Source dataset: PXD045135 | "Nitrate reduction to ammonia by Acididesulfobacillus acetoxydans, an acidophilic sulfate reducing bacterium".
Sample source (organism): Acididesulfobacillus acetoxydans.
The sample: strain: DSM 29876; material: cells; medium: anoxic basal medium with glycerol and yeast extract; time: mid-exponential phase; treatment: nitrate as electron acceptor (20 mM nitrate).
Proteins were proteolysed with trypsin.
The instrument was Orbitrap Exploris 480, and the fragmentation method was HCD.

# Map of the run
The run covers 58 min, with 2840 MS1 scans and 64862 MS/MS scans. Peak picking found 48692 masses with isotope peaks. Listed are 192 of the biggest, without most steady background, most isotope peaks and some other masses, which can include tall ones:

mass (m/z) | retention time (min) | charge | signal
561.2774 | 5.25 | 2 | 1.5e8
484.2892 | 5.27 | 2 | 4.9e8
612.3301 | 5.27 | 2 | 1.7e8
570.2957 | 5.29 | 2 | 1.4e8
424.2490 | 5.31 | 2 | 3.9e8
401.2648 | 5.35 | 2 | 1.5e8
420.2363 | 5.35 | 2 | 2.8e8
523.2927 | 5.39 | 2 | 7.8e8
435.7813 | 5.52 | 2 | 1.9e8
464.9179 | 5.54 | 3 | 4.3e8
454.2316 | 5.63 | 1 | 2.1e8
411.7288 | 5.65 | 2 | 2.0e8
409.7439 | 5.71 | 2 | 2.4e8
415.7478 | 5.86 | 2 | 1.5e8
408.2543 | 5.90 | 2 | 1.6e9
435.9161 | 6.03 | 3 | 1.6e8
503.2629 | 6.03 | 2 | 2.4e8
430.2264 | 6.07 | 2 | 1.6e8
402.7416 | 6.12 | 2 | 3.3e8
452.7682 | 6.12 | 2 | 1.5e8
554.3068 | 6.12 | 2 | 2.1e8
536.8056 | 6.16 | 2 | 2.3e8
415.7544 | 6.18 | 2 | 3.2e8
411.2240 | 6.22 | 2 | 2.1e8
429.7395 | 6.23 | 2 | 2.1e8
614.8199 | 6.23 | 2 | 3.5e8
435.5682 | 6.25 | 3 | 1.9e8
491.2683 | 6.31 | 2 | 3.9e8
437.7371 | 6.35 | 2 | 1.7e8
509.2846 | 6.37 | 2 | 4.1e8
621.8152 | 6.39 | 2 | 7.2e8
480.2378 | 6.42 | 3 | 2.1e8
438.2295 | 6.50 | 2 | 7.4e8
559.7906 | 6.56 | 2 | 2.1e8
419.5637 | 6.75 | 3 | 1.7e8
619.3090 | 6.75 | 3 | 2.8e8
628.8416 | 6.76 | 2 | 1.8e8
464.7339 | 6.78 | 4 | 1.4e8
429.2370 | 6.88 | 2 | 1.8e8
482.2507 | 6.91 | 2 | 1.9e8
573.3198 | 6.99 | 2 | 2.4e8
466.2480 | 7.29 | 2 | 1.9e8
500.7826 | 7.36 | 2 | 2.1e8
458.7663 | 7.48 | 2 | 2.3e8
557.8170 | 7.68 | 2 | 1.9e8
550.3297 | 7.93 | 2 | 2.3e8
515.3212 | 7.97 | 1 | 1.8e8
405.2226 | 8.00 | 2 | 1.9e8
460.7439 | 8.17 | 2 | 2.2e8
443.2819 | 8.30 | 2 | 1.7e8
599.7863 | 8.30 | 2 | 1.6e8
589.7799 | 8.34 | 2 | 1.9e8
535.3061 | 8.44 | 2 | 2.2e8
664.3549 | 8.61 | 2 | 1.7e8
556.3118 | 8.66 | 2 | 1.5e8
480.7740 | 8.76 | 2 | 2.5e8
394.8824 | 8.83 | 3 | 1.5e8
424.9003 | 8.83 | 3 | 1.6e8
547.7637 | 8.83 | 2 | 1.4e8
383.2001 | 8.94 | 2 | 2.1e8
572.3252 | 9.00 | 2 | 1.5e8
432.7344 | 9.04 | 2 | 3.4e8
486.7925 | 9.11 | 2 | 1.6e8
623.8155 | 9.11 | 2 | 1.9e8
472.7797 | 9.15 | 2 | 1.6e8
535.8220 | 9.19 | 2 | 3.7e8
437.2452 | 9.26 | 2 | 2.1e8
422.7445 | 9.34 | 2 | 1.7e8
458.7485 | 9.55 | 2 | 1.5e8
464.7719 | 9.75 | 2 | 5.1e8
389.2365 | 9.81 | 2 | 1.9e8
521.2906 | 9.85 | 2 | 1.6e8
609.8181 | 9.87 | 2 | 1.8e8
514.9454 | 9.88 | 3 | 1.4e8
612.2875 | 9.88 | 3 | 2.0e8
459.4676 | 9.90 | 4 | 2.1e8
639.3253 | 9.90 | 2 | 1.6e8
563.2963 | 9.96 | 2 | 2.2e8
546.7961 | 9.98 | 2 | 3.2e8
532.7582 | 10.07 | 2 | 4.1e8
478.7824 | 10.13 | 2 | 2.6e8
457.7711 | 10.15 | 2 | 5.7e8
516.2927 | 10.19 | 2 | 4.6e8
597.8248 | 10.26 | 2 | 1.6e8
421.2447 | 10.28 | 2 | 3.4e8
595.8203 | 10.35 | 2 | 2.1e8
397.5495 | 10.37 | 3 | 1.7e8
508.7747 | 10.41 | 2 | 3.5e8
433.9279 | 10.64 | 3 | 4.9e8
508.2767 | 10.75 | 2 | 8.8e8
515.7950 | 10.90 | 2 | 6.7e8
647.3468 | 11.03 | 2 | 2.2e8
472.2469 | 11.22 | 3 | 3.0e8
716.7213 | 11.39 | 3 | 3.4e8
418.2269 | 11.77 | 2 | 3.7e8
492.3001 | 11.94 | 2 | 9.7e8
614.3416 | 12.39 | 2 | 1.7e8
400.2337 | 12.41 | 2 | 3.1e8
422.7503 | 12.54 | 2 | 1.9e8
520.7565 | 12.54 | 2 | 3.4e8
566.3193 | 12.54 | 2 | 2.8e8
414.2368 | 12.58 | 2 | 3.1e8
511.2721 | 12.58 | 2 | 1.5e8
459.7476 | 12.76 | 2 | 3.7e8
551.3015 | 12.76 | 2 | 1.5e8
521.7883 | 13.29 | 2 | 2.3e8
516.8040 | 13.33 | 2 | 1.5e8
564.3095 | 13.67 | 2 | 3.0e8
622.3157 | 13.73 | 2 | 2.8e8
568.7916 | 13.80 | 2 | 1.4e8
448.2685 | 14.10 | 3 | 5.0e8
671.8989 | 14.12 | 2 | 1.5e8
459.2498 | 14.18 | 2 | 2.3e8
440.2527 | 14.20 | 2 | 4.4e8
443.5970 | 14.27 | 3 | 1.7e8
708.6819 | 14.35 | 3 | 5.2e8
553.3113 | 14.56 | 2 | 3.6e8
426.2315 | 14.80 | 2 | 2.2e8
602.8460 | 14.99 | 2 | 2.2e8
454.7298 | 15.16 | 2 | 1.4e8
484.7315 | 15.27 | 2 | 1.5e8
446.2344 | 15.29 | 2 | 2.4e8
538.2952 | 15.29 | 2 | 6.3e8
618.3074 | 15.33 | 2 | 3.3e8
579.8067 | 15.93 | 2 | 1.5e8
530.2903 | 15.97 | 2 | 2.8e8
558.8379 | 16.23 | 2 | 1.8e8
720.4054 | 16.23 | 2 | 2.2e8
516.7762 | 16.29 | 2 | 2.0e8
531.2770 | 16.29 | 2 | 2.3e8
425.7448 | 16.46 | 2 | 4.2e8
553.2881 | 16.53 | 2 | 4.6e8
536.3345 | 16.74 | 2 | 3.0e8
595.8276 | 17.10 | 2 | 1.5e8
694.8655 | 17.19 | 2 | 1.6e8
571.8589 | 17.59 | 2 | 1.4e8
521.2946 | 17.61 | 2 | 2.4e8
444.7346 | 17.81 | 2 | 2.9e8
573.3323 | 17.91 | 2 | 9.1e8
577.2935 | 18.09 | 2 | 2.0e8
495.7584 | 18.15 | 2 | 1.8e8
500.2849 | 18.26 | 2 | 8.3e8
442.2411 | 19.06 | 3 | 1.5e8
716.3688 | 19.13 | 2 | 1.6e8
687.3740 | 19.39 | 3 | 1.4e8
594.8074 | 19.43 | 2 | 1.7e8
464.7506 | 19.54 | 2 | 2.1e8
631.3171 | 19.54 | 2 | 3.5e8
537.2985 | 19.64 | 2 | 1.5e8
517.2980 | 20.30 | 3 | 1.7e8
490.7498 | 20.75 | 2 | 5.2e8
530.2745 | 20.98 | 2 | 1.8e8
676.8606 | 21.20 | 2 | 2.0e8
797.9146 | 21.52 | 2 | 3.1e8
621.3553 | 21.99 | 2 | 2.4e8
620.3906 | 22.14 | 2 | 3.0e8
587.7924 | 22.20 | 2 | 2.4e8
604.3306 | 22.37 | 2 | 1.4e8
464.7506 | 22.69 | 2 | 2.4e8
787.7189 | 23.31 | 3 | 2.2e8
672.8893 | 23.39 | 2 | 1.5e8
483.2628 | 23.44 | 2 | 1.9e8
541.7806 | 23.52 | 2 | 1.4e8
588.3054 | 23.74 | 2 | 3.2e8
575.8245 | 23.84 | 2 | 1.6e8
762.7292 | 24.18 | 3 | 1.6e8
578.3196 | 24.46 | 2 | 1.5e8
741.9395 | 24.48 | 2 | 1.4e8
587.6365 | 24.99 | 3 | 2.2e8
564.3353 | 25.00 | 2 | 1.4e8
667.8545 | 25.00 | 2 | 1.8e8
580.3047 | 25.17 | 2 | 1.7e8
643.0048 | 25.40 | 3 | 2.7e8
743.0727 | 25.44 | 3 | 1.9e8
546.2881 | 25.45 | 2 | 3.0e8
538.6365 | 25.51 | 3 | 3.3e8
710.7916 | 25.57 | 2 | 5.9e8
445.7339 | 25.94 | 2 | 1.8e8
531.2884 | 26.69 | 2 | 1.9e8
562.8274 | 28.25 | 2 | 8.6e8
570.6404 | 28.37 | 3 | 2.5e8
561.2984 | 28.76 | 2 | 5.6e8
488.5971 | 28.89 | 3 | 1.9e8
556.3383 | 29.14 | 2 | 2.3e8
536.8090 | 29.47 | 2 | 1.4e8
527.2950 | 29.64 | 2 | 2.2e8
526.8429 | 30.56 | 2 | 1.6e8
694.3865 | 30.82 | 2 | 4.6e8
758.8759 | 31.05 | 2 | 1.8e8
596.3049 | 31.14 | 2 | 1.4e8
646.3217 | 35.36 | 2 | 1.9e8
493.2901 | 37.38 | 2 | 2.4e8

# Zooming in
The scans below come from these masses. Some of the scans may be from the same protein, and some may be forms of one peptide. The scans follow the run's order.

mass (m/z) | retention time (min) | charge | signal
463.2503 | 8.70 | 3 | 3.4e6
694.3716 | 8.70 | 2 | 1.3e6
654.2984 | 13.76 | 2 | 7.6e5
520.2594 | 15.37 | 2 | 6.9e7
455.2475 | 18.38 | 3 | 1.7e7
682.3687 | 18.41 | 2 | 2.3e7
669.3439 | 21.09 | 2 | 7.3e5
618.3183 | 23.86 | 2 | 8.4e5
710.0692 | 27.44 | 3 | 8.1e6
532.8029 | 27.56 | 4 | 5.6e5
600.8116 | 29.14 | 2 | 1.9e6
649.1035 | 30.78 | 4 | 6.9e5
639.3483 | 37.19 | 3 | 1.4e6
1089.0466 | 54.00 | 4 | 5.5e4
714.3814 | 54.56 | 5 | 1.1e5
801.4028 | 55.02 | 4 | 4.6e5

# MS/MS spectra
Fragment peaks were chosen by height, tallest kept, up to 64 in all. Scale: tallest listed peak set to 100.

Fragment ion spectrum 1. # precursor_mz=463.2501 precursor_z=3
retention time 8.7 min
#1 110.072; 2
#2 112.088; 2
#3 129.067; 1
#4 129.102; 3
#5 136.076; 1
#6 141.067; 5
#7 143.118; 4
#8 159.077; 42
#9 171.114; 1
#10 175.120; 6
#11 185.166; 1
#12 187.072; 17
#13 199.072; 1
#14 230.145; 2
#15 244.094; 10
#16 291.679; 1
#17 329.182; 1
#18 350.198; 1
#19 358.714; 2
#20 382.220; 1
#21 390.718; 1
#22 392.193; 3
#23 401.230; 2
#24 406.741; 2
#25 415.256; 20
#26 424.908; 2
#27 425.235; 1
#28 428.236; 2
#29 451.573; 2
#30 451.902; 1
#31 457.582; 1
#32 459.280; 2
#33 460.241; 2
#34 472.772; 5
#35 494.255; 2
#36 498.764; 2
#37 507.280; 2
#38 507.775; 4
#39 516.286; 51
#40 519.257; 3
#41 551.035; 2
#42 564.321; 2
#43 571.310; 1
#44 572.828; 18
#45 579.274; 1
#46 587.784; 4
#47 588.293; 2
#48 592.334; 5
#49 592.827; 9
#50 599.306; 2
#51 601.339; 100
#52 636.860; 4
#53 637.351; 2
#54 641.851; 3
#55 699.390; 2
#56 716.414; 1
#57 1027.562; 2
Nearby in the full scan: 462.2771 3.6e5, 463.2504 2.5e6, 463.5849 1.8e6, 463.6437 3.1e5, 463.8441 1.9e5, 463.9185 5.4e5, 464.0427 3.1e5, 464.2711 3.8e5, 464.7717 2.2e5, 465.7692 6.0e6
Assigned peaks: 601.339: y10++, 516.286: y8++, 159.077: a2, 415.256: y6++, 572.828: y9++, 187.072: b2, 244.094: b3, 592.827: y10-NH3++, 175.120: y1, 472.772: y7++, 592.334: y10-H2O++, 507.775: y8-NH3++, 143.118: internal GL-CO, 636.860: y11++, 459.280: y3, 424.908: y11+++, 358.714: y5++, 507.280: y8-H2O++, 401.230: y10+++, 230.145: y3++, 564.321: y9-NH3++, 112.088: imm. R-NH3, 406.741: y6-NH3++, 699.390: y5-NH3, 171.114: internal GL, 382.220: y9+++, 329.182: internal AGLS, 716.414: y5, 350.198: y5-NH3++, 129.067: internal AG
Best hit: DAGLSDIKEQRR
Conf.: confident, 99%
From: Cobalt ABC transporter, inner membrane subunit CbiQ (DEACI_1324, A0A8S0WX18)

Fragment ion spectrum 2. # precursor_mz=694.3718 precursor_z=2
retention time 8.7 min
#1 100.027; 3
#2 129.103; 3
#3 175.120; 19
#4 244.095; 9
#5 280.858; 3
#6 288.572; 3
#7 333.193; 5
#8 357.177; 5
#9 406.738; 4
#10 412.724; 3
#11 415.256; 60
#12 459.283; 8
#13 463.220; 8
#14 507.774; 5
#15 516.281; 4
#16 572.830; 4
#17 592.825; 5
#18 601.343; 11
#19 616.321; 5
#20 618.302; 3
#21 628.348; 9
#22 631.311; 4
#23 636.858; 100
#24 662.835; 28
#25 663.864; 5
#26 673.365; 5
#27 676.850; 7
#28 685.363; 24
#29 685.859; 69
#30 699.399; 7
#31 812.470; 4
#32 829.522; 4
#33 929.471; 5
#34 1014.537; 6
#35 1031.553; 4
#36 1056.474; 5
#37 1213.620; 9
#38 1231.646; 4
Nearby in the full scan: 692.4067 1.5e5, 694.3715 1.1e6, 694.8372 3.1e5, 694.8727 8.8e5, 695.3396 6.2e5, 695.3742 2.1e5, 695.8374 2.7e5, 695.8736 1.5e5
Same neutral mass as scan 1, at another charge and at about the same time. Shared peaks include that scan's b3, y1, y3, y6++, y8++, y9++, y10++ and y11++.
Assigned peaks: 636.858: y11++, 685.859: p-NH3++, 415.256: y6++, 685.363: p-H2O++, 175.120: y1, 601.343: y10++, 244.095: b3, 1213.620: b11, 628.348: y11-NH3++, 459.283: y3, 699.399: y5-NH3, 1014.537: y8-NH3, 507.774: y8-NH3++, 592.825: y10-NH3++, 929.471: b9, 357.177: b4, 516.281: y8++, 406.738: y6-NH3++, 572.830: y9++, 812.470: y6-NH3, 1031.553: y8
Best hit: DAGLSDIKEQRR
Conf.: confident, 99%
From: Cobalt ABC transporter, inner membrane subunit CbiQ (DEACI_1324, A0A8S0WX18)

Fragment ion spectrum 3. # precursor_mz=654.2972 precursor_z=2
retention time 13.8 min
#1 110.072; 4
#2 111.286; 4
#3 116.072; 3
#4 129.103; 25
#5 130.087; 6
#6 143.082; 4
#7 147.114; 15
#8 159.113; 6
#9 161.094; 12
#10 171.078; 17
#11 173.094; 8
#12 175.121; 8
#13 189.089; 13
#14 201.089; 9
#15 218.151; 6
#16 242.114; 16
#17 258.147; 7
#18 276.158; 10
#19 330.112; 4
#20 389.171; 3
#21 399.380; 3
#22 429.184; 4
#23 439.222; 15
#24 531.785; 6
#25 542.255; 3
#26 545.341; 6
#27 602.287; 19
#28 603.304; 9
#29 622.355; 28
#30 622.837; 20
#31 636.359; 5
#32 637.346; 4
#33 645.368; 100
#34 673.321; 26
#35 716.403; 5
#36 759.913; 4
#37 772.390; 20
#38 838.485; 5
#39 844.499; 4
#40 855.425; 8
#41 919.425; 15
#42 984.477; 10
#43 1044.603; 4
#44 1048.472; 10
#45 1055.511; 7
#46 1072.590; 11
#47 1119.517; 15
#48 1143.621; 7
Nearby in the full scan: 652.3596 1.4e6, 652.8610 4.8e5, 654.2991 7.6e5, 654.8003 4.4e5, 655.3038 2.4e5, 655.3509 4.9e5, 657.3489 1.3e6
Assigned peaks: 673.321: y5, 129.103: y1-H2O, 772.390: y6, 602.287: y4, 171.078: b2-H2O, 242.114: b3-H2O, 439.222: y3, 919.425: y7, 1119.517: y9, 147.114: y1, 189.089: b2, 161.094: a2, 1048.472: y8, 984.477: y8-CH4SO, 276.158: y2, 855.425: y7-CH4SO, 1055.511: y9-CH4SO, 258.147: y2-H2O, 130.087: y1-NH3, 389.171: b4
Best hit: TSAEM[Oxidation]VAYYEK
Conf.: confident, 99%
From: Enolase (eno, A0A8S0W6A8)

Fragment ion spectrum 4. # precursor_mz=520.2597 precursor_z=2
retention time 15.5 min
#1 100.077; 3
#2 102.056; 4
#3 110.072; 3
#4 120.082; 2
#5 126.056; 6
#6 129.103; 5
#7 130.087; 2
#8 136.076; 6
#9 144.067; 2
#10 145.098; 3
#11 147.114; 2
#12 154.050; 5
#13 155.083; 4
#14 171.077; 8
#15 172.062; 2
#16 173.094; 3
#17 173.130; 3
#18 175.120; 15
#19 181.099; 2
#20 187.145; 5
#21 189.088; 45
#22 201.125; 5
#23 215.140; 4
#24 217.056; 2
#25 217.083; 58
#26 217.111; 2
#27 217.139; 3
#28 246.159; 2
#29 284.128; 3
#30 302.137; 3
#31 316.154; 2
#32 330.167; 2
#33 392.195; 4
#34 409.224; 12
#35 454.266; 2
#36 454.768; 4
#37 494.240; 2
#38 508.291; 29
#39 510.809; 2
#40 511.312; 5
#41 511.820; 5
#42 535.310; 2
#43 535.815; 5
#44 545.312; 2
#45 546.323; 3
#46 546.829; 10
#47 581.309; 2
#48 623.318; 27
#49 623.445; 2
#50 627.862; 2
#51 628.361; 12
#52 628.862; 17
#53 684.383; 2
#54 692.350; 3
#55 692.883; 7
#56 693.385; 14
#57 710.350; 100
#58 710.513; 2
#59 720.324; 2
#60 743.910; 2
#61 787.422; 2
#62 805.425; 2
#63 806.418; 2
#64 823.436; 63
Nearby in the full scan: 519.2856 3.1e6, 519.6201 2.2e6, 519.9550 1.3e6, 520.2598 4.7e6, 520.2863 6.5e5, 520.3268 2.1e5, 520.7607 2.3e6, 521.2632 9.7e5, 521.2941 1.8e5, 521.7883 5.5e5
Assigned peaks: 710.350: y6, 823.436: y7, 217.083: b2, 189.088: a2, 508.291: y4, 623.318: y5, 175.120: y1, 409.224: y3, 136.076: imm. Y, 201.125: internal IS, 102.056: imm. E, 392.195: y3-NH3, 173.130: internal IS-CO, 284.128: internal SDV-H2O, 302.137: internal SDV, 246.159: y2, 316.154: internal ISD, 805.425: y7-H2O, 330.167: b3
Best hit: SEISDVYAR
Conf.: confident, 99%
From: Enolase (eno, A0A8S0W6A8)

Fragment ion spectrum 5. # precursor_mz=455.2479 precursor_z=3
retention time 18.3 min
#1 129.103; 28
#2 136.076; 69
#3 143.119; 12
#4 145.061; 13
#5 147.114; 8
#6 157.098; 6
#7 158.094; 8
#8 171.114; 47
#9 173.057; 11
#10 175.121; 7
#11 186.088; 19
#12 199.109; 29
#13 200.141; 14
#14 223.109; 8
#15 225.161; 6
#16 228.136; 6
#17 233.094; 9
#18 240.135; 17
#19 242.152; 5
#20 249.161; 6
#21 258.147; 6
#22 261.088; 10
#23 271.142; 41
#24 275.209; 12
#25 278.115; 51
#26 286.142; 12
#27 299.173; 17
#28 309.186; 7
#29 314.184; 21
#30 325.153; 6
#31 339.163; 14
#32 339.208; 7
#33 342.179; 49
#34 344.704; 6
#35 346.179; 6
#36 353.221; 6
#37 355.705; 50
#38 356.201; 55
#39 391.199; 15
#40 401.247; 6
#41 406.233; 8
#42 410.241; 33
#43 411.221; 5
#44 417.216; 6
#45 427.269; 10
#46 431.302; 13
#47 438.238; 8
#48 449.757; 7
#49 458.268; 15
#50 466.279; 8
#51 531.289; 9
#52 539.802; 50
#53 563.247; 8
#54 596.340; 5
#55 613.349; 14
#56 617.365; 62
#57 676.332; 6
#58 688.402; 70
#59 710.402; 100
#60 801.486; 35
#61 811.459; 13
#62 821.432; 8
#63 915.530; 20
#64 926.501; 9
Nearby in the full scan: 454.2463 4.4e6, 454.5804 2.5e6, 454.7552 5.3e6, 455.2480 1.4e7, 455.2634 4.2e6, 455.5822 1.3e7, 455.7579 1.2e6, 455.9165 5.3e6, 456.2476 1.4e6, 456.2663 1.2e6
Assigned peaks: 688.402: y7, 136.076: imm. Y, 617.365: y6, 539.802: y10++, 801.486: y8, 129.103: y1-H2O, 915.530: y9, 299.173: internal NLA, 391.199: internal IYN, 458.268: y9++, 431.302: y4, 145.061: a2, 275.209: y2, 286.142: b3, 173.057: b2, 531.289: y10-NH3++, 147.114: y1, 563.247: b5, 449.757: y9-NH3++, 309.186: y6++, 344.704: y7++, 401.247: y8++, 258.147: a3, 676.332: b6, 596.340: y11++, 242.152: internal LAG
Best hit: DGIYNLAGEGVKK
Conf.: confident, 99%
From: Enolase (eno, A0A8S0W6A8)

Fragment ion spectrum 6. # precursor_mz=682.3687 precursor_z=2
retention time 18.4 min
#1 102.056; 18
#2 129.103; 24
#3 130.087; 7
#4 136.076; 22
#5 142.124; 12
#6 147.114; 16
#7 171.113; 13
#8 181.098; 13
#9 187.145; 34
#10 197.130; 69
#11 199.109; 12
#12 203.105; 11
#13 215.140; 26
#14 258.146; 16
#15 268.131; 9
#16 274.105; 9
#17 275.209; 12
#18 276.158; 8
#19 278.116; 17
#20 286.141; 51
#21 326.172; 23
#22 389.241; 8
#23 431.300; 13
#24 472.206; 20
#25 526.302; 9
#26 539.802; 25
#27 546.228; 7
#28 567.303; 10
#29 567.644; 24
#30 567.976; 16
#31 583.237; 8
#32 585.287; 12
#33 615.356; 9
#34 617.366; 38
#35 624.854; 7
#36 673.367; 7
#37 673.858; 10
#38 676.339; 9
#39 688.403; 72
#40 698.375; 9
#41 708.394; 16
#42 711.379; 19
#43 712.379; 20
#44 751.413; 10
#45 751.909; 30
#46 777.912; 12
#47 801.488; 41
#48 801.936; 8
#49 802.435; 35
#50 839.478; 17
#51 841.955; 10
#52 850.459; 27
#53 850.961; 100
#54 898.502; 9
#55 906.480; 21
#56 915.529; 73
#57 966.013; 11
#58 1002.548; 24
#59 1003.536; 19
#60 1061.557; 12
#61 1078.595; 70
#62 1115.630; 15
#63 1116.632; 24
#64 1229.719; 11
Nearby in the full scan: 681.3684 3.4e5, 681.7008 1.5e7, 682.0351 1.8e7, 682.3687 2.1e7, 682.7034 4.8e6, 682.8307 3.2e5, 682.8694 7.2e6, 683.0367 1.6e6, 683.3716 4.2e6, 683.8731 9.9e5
Same neutral mass as scan 5, in a different charge state and at about the same time. The peaks in common include scan 5's y1, y2, y4, y6, y7, y8, y9 and y10++.
Assigned peaks: 915.529: y9, 688.403: y7, 1078.595: y10, 286.141: b3, 801.488: y8, 617.366: y6, 539.802: y10++, 129.103: y1-H2O, 136.076: imm. Y, 102.056: imm. E, 258.146: a3, 147.114: y1, 431.300: y4, 275.209: y2, 673.858: p-NH3++, 676.339: b6, 268.131: b3-H2O, 898.502: y9-NH3, 673.367: p-H2O++, 546.228: b5-NH3, 624.854: y12++, 130.087: y1-NH3
Best hit: DGIYNLAGEGVKK
Conf.: confident, 99%
From: Enolase (eno, A0A8S0W6A8)
Likely interfering peptide: LTEPTSGEIIYKGQHLEK, 3+, precursor 681.70. Ions: 215.140: b2, 276.158: y2, 389.241: y3, 526.302: y4, 711.379: y6, 839.478: y7, 1002.548: y8, 1115.630: y9

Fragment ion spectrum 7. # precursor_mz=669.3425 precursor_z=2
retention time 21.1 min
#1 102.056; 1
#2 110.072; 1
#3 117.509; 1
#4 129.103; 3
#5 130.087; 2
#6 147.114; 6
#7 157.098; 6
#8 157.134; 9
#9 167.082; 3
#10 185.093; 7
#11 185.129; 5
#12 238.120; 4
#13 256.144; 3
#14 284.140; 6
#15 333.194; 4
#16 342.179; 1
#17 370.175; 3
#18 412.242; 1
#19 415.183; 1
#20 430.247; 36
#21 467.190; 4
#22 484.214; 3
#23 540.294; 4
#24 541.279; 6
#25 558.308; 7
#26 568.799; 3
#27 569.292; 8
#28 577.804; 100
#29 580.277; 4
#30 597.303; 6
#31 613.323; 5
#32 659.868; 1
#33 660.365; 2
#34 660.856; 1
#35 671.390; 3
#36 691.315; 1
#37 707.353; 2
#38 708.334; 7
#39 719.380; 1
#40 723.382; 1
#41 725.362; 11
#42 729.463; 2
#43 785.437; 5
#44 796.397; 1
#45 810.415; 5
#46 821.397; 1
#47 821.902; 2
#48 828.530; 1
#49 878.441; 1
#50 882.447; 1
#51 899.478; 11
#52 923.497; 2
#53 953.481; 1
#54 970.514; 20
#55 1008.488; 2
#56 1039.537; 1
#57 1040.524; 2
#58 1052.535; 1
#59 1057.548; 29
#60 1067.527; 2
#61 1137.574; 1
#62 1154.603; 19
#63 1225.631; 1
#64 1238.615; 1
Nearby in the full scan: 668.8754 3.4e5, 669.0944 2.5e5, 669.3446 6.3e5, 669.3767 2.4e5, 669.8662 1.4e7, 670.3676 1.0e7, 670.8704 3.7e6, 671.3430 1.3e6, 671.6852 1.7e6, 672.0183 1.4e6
Assigned peaks: 157.098: b2, 810.415: y7, 129.103: a2, 923.497: y8, 415.183: b4, 1052.535: y9, 723.382: y6, 1238.615: y11, 102.056: imm. E
Best hit: VGEEISSQLGYR
Conf.: probable, 90%
From: Glycerol operon regulatory protein (DEACI_0108, A0A8S0Y1H7)
Likely interfering peptide: LAPSANNIQPWK, 2+, precursor 669.87. Ions: 147.114: y1, 185.129: b2, 333.194: y2, 430.247: y3, 558.308: y4, 671.390: y5, 785.437: y6, 899.478: y7, 970.514: y8, 1057.548: y9, 1154.603: y10, 1225.631: y11

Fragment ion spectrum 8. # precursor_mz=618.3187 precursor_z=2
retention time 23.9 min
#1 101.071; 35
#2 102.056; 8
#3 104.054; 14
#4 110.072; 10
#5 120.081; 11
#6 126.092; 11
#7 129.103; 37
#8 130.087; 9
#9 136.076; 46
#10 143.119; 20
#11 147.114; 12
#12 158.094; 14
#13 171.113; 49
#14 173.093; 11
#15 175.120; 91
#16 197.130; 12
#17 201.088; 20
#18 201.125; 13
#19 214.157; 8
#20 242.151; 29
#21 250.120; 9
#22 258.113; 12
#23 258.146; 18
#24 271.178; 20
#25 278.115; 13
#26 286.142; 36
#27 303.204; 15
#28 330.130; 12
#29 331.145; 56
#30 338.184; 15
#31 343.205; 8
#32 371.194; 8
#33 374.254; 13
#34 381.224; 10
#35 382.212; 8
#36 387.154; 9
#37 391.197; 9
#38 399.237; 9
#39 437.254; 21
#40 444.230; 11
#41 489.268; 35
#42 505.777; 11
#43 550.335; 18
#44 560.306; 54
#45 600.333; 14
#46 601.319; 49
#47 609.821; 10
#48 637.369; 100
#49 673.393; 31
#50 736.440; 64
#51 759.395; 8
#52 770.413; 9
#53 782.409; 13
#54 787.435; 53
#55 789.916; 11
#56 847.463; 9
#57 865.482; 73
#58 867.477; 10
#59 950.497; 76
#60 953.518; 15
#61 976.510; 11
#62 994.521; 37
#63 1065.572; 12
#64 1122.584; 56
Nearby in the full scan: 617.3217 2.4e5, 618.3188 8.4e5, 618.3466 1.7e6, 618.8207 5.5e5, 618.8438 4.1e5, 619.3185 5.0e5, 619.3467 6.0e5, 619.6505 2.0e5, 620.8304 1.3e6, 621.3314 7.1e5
Compared with scan 5, the neutral mass is about 128.10 Da lighter. Recurring here: that scan's b3 and y1. Moved by the same mass: scan 5's y4 to 303.204 (y3 here), y6 to 489.268 (y5 here), y7 to 560.306 (y6 here), y8 to 673.393 (y7 here), y9 to 787.435 (y8 here).
Assigned peaks: 950.497: y9, 560.306: y6, 787.435: y8, 136.076: imm. Y, 129.103: y1-H2O, 286.142: b3, 489.268: y5, 673.393: y7, 258.146: a3, 303.204: y3, 147.114: y1, 391.197: internal IYN, 770.413: y8-NH3, 130.087: y1-NH3, 102.056: imm. E
Best hit: DGIYNLAGEGVK
Conf.: confident, 99%
From: Enolase (eno, A0A8S0W6A8)
Likely interfering peptide: LGAEEVSIVYR, 2+, precursor 618.34. Ions: 171.113: b2, 175.120: y1, 242.151: b3, 338.184: y2, 371.194: b4, 437.254: y3, 550.335: y4, 637.369: y5, 736.440: y6, 865.482: y7, 994.521: y8, 1122.584: y10

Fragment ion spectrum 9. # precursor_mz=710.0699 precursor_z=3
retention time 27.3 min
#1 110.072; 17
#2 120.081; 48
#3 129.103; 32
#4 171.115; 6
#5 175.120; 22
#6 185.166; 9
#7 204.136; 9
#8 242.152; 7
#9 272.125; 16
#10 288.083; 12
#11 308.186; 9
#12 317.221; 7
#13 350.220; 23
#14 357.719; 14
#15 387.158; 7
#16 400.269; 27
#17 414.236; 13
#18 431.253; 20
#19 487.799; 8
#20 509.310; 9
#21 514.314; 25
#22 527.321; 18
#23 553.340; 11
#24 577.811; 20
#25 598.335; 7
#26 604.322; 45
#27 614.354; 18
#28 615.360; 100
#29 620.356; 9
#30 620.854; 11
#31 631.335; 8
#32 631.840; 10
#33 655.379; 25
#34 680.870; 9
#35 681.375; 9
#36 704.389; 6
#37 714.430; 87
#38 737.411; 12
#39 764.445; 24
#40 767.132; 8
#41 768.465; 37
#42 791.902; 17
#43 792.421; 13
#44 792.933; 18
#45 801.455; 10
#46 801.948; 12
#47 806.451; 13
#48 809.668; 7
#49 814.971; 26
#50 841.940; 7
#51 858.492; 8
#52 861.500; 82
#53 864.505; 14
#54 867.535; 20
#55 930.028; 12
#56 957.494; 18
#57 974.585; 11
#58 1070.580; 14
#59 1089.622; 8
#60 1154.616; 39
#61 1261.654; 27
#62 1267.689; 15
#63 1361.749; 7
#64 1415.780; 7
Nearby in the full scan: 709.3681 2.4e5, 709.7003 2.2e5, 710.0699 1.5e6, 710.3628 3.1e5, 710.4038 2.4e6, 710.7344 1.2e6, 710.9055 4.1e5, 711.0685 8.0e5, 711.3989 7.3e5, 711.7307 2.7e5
Assigned peaks: 615.360: y5, 714.430: y6, 861.500: y7, 120.081: imm. F, 1154.616: b11, 768.465: b7, 400.269: y3, 1261.654: y11, 655.379: b6, 514.314: y4, 175.120: y1, 867.535: b8, 577.811: b11++, 431.253: y7++, 792.933: y14-NH3++, 527.321: b5, 272.125: internal VGD, 1267.689: b12, 357.719: y6++, 414.236: b4, 288.083: internal GDD, 737.411: y13++, 974.585: y8, 631.840: y11++ isotope, 681.375: y12++ isotope, 680.870: y12++, 308.186: y5++, 509.310: b5-H2O, 631.335: y11++, 1089.622: y9, 487.799: y8++, 242.152: internal IQ, 598.335: y5-NH3, 171.115: b2, 704.389: p-NH3+++
Best hit: LGDKIQLVGDDLFVTNPKR
Conf.: confident, 99%
From: Enolase (eno, A0A8S0W6A8)

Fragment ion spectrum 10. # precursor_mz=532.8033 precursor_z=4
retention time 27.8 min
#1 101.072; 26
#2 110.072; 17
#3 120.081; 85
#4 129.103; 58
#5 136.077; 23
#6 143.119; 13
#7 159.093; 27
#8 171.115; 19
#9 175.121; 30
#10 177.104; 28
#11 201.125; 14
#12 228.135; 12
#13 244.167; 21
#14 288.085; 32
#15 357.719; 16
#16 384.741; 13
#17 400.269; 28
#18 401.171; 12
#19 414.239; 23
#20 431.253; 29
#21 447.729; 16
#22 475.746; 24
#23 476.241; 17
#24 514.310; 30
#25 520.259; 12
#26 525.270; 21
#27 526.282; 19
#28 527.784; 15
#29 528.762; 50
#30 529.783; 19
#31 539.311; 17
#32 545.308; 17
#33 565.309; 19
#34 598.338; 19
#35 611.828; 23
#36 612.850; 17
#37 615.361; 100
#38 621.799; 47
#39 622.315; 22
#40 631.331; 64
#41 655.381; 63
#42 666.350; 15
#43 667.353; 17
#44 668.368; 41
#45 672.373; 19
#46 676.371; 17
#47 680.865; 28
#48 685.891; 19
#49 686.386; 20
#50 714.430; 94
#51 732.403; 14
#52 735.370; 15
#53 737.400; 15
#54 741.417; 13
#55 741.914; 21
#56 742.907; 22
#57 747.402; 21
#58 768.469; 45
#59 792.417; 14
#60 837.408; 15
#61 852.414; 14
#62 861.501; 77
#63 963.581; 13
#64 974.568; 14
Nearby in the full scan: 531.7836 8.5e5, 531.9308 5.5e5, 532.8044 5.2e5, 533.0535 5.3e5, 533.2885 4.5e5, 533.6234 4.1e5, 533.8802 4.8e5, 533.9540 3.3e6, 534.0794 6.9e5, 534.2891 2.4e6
Same neutral mass as scan 9, at another charge. The peaks in common include that scan's y6, y6++, y7, y7++, y8, y11++, y12++ and y13++.
Assigned peaks: 615.361: y5, 714.430: y6, 120.081: imm. F, 861.501: y7, 631.331: y11++, 655.381: b6, 768.469: b7, 288.085: internal GDD, 175.121: y1, 514.310: y4, 431.253: y7++, 680.865: y12++, 400.269: y3, 101.072: imm. Q, 414.239: b4, 598.338: y5-NH3, 672.373: y18+++, 171.115: b2, 545.308: y9++, 357.719: y6++, 737.400: y13++, 201.125: internal VT, 974.568: y8, 384.741: b7++, 143.119: a2, 401.171: internal GDDL
Best hit: LGDKIQLVGDDLFVTNPKR
Conf.: confident, 99%
From: Enolase (eno, A0A8S0W6A8)

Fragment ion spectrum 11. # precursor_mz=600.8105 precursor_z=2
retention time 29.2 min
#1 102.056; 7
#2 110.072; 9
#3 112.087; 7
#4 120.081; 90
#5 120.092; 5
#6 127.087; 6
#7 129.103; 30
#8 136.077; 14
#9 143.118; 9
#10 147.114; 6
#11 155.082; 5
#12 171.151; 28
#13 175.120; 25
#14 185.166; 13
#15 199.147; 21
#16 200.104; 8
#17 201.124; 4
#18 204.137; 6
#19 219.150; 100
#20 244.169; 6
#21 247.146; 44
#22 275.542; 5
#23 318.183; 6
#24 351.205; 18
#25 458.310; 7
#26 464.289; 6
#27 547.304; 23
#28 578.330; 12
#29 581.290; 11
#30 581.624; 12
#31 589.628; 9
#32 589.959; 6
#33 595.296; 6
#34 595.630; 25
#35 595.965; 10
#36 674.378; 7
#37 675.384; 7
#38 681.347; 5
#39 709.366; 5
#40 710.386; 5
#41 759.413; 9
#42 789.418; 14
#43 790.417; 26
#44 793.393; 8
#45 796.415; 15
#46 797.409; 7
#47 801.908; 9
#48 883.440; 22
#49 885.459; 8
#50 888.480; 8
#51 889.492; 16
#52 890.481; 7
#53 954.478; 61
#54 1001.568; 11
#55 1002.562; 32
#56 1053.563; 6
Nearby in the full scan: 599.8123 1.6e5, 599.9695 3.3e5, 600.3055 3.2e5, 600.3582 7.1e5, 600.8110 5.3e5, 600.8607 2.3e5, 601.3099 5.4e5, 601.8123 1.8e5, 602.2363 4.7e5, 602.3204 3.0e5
Assigned peaks: 219.150: a2, 120.081: imm. F, 954.478: y10, 247.146: b2, 129.103: y1-H2O, 883.440: y9, 351.205: y3, 796.415: y8, 578.330: y6, 204.137: y2, 147.114: y1, 464.289: y4, 318.183: b3
Best hit: FVASSMGGLFGK
Conf.: confident, 99%
From: Cobalt ABC transporter, inner membrane subunit CbiQ (DEACI_1324, A0A8S0WX18)
Likely interfering peptide: VVLVDTDIGLR, 2+, precursor 600.36. Ions: 175.120: y1, 199.147: b2, 458.310: y4, 789.418: y7, 888.480: y8, 1001.568: y9

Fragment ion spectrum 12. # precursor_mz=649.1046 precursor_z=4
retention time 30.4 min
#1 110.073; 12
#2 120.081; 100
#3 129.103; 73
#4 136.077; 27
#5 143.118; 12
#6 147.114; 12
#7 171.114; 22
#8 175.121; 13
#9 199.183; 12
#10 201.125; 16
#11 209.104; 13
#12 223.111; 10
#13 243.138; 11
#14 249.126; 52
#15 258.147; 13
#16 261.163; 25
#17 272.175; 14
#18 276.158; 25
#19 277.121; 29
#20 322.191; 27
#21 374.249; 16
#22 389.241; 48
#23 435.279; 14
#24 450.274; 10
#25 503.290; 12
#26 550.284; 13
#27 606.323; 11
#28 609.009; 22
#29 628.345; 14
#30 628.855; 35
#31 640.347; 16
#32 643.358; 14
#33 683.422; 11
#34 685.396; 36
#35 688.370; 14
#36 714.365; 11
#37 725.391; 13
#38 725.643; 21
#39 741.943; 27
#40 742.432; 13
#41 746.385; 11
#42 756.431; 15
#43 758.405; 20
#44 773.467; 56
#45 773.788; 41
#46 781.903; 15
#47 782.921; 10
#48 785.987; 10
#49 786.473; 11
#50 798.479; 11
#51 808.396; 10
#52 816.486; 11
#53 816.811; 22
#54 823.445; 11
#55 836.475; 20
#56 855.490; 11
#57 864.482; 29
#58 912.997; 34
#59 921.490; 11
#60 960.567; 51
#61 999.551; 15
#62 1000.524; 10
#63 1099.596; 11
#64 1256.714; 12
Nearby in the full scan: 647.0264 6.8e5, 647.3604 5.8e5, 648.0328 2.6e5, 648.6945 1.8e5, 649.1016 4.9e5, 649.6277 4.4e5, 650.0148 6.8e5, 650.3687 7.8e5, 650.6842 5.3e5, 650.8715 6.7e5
Assigned peaks: no assignments
Best hit: no confident match

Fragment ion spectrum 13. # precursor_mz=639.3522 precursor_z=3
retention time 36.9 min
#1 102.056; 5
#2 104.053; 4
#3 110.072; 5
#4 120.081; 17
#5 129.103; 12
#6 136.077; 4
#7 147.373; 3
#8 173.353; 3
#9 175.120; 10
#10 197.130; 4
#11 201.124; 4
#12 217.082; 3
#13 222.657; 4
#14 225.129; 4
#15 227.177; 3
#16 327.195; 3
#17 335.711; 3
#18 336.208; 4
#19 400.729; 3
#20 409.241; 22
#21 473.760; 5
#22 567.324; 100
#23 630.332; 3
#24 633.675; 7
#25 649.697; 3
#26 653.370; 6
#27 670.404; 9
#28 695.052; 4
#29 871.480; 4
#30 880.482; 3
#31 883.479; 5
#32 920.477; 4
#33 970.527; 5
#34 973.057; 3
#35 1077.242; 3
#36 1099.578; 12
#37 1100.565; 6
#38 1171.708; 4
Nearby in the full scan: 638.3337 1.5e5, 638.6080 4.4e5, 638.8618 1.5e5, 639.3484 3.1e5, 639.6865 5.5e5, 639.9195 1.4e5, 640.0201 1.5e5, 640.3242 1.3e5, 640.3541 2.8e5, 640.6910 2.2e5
Assigned peaks: 567.324: y13+++, 409.241: y6++, 120.081: imm. F, 1099.578: b9, 175.120: y1, 670.404: y5, 633.675: p-NH3+++, 653.370: y5-NH3, 102.056: imm. E, 970.527: b8, 473.760: y7++, 222.657: y3++, 327.195: y5-NH3++, 217.082: b2, 400.729: y6-NH3++
Best hit: TDIRELLEEFPEIRR
Conf.: probable, 90%
From: Glycerol operon regulatory protein (DEACI_0108, A0A8S0Y1H7)

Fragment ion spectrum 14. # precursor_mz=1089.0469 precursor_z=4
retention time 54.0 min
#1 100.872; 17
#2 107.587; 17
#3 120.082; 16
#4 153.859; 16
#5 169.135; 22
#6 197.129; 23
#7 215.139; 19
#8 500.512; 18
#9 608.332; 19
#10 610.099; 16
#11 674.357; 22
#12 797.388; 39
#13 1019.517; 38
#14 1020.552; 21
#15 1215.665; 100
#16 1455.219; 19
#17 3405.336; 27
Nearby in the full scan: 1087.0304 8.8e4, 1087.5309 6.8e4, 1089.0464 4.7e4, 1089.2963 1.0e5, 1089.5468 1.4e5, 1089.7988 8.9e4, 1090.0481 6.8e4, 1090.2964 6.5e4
Assigned peaks: 1215.665: y12, 1019.517: y10, 197.129: internal PV, 169.135: internal PV-CO, 215.139: a2, 608.332: y12++, 120.082: imm. F
Best hit: ELPVPMMNILNGGKHADNNVDIQEFMVMPVGAANFAEALR
Conf.: possible, 60%
From: Enolase (eno, A0A8S0W6A8), if the peptide is right

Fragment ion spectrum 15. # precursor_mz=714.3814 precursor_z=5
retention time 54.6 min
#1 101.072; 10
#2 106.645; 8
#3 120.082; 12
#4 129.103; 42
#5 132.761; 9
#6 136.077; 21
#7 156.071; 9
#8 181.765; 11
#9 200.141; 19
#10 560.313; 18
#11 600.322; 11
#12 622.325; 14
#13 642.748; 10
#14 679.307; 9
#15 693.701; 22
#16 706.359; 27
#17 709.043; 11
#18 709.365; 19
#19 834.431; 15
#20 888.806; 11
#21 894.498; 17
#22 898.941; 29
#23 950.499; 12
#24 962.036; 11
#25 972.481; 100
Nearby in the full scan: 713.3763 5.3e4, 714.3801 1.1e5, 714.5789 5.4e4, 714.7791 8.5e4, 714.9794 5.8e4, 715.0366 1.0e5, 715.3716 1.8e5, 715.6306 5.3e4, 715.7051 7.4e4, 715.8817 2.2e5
Assigned peaks: 129.103: y1-H2O, 136.077: imm. Y, 560.313: y6, 834.431: y15++, 950.499: y9, 600.322: b12++, 101.072: a2
Best hit: AGYEPGKQIALAIDTAATELYRDGIYNLAGEGVK
Conf.: possible, 60%
From: Enolase (eno, A0A8S0W6A8), if the peptide is right

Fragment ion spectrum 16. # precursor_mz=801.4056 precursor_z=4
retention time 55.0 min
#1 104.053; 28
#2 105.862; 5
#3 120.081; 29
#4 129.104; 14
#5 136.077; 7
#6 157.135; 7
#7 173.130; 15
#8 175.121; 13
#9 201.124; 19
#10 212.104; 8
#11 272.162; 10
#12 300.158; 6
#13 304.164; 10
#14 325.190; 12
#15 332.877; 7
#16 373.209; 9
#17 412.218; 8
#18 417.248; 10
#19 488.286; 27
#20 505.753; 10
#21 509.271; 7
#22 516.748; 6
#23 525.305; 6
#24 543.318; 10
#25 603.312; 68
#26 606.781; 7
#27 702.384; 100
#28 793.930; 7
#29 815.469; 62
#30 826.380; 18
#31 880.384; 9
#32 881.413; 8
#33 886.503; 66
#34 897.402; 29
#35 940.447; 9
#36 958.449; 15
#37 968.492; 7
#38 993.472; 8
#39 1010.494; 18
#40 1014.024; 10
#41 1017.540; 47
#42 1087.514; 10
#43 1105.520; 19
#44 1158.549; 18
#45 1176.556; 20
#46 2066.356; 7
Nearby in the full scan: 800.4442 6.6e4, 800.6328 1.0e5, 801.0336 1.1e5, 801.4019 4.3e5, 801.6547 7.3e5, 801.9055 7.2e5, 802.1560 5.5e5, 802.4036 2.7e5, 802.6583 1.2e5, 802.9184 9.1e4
Assigned peaks: 702.384: y6, 603.312: y5, 886.503: y8, 815.469: y7, 1017.540: y9, 120.081: imm. F, 104.053: imm. M, 488.286: y4, 1176.556: b13, 201.124: b2, 1105.520: b12, 1158.549: b13-H2O, 958.449: b11, 173.130: a2, 175.121: y1, 325.190: internal PNL, 304.164: y2, 1087.514: b12-H2O, 543.318: b6, 1014.024: y19++, 272.162: b3, 417.248: y3, 940.447: b11-H2O, 373.209: b4, 212.104: internal PN, 412.218: b5-H2O, 509.271: y9++, 525.305: b6-H2O, 300.158: internal DAL
Best hit: SLATGIGDEGGFAPNLNSNADALMAIVDAIER
Conf.: confident, 99%
From: Enolase (eno, A0A8S0W6A8)

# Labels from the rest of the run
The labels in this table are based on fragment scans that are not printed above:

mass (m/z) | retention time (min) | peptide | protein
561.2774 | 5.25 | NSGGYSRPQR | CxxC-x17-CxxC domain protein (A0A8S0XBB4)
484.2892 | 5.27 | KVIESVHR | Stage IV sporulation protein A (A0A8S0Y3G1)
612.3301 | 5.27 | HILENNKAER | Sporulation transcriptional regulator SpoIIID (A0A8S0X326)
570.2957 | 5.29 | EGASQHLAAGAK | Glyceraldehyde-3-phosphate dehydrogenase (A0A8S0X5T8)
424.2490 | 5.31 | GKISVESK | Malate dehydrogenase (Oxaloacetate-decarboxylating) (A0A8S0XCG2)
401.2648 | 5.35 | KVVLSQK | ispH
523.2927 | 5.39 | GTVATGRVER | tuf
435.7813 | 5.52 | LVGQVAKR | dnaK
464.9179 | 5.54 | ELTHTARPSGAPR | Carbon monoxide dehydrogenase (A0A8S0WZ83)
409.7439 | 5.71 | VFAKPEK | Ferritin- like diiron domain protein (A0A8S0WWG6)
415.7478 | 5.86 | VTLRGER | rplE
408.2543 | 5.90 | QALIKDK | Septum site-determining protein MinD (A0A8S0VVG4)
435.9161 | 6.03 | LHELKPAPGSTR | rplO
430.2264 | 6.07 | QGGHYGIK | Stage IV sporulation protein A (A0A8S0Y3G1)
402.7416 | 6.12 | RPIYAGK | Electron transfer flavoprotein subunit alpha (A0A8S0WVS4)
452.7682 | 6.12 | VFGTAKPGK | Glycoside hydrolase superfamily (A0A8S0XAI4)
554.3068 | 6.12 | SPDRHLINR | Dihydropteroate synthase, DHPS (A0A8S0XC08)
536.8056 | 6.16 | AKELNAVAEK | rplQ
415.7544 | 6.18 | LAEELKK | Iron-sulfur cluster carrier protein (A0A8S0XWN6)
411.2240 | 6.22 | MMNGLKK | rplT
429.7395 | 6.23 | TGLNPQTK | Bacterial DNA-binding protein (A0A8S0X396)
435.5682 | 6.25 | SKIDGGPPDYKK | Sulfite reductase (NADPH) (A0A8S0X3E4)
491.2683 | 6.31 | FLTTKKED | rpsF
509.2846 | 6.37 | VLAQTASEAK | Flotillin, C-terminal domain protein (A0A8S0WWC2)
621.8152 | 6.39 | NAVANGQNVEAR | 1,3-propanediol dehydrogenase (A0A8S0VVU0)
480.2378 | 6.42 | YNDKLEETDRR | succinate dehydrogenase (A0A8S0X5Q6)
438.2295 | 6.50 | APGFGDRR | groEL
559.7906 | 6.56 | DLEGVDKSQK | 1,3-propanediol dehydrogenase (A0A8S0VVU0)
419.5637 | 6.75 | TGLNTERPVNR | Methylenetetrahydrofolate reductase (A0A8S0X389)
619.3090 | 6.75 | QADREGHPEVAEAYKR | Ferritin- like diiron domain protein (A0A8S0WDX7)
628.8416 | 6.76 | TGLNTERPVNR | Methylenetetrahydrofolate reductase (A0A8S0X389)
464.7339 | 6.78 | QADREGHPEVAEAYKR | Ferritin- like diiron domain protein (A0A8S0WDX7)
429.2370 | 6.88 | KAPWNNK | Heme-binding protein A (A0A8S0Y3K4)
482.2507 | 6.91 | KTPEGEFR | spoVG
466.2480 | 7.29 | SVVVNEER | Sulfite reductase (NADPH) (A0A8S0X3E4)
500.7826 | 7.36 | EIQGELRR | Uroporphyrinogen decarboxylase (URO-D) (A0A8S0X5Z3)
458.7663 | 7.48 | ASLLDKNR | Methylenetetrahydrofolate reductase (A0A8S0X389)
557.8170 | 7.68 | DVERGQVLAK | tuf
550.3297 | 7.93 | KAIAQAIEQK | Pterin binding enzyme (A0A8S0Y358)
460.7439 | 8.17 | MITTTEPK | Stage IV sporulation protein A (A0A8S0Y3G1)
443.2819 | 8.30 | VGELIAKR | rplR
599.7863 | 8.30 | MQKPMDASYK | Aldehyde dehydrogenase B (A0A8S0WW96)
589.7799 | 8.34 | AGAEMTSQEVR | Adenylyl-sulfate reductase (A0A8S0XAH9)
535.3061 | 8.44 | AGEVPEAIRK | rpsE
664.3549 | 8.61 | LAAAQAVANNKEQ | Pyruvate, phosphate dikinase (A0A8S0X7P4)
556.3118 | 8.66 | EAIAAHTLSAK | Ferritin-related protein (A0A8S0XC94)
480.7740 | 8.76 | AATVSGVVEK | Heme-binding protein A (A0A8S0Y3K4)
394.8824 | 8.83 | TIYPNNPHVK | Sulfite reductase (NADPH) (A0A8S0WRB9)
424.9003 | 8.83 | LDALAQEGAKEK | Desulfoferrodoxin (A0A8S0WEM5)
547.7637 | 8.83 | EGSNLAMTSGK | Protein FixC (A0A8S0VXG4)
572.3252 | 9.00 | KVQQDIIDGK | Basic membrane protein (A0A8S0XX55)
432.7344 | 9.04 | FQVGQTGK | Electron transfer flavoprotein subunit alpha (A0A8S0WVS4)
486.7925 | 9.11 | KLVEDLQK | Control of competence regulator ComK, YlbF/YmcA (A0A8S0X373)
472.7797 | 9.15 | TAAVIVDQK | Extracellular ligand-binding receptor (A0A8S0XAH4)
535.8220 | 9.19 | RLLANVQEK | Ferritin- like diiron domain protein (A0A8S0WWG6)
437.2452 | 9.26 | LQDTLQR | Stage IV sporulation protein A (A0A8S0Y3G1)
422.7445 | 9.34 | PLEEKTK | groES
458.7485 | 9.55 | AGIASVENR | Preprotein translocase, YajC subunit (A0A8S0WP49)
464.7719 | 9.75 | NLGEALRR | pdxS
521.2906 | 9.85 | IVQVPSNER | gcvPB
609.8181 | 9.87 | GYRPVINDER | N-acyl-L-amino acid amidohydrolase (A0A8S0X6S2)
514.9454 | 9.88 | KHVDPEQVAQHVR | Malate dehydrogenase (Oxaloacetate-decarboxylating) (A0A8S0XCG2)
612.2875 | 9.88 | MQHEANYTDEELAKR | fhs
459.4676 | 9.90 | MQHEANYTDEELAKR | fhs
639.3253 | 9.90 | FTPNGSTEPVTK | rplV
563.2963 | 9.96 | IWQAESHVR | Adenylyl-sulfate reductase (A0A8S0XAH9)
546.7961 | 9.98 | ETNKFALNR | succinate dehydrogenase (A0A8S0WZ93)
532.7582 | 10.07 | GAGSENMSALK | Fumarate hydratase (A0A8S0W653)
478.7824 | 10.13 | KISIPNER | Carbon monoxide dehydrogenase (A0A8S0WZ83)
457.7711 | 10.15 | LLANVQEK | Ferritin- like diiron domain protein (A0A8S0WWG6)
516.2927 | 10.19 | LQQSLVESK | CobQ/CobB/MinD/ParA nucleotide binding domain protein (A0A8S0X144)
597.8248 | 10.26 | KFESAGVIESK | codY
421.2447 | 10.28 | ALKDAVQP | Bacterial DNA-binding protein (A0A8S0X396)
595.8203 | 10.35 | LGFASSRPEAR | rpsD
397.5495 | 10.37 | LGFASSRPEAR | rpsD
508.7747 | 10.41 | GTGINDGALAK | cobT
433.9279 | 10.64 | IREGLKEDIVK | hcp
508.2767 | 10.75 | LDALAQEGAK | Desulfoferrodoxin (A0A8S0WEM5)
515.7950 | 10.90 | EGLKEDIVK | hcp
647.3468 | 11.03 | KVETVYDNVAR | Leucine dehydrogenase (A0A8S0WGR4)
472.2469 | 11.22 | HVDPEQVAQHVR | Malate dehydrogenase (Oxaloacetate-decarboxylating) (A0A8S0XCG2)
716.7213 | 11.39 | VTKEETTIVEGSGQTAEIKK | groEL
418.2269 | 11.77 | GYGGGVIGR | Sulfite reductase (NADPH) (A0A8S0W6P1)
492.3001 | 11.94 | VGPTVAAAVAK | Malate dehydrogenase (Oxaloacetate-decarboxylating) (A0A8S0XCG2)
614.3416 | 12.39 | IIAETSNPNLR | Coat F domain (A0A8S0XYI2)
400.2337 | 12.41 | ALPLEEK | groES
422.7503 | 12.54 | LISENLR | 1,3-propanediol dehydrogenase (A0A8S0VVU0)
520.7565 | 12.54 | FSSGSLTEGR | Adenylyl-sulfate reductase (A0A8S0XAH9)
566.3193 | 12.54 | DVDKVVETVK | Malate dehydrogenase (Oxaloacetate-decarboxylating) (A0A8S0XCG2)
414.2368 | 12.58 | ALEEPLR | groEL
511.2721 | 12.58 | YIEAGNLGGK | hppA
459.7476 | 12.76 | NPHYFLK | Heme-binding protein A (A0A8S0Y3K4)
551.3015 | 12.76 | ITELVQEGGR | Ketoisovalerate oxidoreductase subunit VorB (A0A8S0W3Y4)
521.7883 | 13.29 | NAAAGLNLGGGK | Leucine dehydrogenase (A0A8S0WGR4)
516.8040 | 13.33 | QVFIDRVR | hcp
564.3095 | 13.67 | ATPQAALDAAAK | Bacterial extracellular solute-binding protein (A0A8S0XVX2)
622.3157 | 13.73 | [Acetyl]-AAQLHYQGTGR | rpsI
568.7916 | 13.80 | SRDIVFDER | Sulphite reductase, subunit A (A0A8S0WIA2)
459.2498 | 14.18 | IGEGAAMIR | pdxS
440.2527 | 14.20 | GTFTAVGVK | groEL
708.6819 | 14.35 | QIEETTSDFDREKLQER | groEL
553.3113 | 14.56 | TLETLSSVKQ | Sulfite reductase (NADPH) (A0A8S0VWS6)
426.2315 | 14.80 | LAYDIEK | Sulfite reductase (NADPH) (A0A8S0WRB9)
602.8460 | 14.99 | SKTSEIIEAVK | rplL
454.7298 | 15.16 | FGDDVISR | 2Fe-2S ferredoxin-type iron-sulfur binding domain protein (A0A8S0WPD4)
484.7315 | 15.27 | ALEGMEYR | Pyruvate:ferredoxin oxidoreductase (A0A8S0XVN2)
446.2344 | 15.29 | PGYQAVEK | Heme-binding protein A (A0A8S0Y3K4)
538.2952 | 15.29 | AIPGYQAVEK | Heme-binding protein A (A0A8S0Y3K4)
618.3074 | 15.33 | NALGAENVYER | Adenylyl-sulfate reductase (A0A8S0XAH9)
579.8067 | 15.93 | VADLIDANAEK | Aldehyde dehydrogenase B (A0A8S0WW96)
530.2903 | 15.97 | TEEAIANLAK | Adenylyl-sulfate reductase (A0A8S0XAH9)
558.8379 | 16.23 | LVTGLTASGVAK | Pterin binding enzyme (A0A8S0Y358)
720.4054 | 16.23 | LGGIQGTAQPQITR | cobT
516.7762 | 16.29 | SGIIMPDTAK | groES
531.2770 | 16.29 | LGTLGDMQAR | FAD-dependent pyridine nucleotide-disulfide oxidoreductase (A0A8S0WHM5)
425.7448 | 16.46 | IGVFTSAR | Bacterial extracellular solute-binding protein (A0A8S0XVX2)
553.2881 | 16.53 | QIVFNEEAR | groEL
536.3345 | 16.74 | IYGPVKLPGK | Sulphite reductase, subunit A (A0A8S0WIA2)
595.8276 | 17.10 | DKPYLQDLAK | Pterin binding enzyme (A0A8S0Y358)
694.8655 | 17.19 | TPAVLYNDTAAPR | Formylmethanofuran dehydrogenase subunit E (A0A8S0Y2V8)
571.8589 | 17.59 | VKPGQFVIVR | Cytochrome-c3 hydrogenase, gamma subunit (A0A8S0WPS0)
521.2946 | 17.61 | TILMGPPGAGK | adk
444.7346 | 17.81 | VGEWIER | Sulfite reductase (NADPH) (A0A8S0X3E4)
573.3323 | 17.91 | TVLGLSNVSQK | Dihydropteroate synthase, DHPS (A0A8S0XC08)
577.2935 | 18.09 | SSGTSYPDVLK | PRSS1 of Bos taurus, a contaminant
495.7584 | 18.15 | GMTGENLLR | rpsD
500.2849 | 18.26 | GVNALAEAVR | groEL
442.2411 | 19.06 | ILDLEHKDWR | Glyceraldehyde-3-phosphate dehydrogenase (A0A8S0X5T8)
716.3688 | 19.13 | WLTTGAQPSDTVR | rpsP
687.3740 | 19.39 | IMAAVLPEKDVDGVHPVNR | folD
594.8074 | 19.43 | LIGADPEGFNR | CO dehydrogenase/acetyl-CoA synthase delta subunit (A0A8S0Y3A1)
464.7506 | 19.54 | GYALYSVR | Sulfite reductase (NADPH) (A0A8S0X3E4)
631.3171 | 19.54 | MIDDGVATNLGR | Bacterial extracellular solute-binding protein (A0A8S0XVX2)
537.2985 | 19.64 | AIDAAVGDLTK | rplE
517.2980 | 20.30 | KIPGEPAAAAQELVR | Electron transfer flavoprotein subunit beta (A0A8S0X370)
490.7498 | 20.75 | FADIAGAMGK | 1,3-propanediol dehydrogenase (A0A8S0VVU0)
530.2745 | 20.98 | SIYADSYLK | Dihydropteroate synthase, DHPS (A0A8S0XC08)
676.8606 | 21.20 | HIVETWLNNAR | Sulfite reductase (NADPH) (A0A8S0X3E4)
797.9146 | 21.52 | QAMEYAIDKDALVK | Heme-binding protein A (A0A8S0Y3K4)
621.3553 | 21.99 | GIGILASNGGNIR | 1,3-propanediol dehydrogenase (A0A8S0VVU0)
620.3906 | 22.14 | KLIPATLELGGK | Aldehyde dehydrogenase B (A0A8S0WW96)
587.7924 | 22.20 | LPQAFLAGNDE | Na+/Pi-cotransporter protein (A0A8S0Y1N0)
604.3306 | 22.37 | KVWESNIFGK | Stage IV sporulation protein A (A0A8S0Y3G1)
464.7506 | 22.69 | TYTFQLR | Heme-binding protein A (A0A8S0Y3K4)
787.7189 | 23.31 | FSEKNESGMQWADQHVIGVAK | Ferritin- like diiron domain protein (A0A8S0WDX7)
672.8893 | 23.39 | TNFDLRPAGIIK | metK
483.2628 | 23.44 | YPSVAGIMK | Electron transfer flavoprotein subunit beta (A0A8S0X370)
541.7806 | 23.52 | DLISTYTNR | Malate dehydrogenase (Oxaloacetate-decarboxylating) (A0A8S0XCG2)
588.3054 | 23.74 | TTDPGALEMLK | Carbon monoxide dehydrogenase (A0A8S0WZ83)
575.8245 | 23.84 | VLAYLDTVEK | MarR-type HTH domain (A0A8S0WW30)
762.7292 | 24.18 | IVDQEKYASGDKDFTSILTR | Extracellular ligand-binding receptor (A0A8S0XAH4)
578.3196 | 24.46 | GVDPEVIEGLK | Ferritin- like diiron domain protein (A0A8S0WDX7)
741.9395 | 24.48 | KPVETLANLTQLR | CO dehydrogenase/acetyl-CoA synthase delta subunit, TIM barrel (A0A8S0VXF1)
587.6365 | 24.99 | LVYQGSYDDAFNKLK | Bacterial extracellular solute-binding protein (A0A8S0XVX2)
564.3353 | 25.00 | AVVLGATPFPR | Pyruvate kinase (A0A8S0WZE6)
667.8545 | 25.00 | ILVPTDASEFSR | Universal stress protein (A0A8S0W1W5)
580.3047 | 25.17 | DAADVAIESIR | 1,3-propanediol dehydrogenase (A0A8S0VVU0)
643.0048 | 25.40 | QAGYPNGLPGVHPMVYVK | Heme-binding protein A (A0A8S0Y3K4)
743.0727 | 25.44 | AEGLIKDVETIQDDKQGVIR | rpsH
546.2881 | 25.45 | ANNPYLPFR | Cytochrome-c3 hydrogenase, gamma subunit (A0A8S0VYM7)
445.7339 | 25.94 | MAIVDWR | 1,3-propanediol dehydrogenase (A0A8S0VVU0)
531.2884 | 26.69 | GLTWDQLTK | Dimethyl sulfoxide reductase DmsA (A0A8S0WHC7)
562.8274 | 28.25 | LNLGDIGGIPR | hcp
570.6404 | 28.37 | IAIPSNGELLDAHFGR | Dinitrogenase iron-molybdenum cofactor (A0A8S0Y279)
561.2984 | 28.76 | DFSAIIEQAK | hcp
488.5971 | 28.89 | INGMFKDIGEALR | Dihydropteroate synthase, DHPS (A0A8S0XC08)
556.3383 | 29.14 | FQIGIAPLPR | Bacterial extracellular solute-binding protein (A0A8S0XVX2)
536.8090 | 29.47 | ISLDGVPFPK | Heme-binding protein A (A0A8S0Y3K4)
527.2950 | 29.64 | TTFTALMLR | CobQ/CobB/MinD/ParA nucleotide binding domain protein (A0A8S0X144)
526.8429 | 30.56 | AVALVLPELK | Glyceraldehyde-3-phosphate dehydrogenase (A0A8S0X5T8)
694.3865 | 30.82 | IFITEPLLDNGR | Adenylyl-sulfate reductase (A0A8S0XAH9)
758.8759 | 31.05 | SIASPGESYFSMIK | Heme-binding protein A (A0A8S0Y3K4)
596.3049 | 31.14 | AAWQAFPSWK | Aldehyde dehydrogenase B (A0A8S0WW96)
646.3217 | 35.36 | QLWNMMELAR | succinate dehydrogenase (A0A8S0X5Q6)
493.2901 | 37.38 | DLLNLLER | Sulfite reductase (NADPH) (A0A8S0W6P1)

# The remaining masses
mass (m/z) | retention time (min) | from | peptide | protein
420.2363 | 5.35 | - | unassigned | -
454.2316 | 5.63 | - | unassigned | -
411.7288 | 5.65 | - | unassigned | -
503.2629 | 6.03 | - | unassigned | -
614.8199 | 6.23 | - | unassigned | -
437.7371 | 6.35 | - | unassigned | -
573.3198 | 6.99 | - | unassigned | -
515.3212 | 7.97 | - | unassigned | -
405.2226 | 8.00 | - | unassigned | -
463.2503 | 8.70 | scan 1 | DAGLSDIKEQRR | Cobalt ABC transporter, inner membrane subunit CbiQ (A0A8S0WX18)
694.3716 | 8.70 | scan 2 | DAGLSDIKEQRR | Cobalt ABC transporter, inner membrane subunit CbiQ (A0A8S0WX18)
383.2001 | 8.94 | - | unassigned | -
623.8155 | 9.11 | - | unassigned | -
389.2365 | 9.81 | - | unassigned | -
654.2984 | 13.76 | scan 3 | TSAEM[Oxidation]VAYYEK | eno
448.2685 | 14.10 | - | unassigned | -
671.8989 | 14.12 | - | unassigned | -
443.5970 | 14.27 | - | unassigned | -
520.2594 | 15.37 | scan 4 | SEISDVYAR | eno
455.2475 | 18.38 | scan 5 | DGIYNLAGEGVKK | eno
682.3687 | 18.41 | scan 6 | DGIYNLAGEGVKK | eno
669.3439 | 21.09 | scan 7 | VGEEISSQLGYR | Glycerol operon regulatory protein (A0A8S0Y1H7)
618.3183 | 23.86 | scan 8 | DGIYNLAGEGVK | eno
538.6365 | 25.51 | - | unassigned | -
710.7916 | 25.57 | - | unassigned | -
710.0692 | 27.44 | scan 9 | LGDKIQLVGDDLFVTNPKR | eno
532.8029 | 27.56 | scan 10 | LGDKIQLVGDDLFVTNPKR | eno
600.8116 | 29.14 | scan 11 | FVASSMGGLFGK | Cobalt ABC transporter, inner membrane subunit CbiQ (A0A8S0WX18)
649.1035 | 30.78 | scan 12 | unassigned | -
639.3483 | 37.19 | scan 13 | TDIRELLEEFPEIRR | Glycerol operon regulatory protein (A0A8S0Y1H7)
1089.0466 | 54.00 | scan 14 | ELPVPMMNILNGGKHADNNVDIQEFMVMPVGAANFAEALR (uncertain) | eno, if the peptide is right
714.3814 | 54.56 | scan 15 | AGYEPGKQIALAIDTAATELYRDGIYNLAGEGVK (uncertain) | eno, if the peptide is right
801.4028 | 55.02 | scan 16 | SLATGIGDEGGFAPNLNSNADALMAIVDAIER | eno

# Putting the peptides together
- Scans 1, 2 and 11: 2 peptides of Cobalt ABC transporter, inner membrane subunit CbiQ (DEACI_1324, A0A8S0WX18). These scans cover residues 234-257 of its 313 residues.
- Scans 3, 4, 5, 6, 8, 9, 10 and 16: 6 peptides of Enolase (eno, A0A8S0W6A8). These scans cover residues 2-10, 197-228, 251-274 and 303-321 of its 425 residues. Scans 14 and 15 may belong here too.
- Scans 7 and 13: 2 peptides of Glycerol operon regulatory protein (DEACI_0108, A0A8S0Y1H7). These scans cover residues 172-186 and 242-253 of its 254 residues.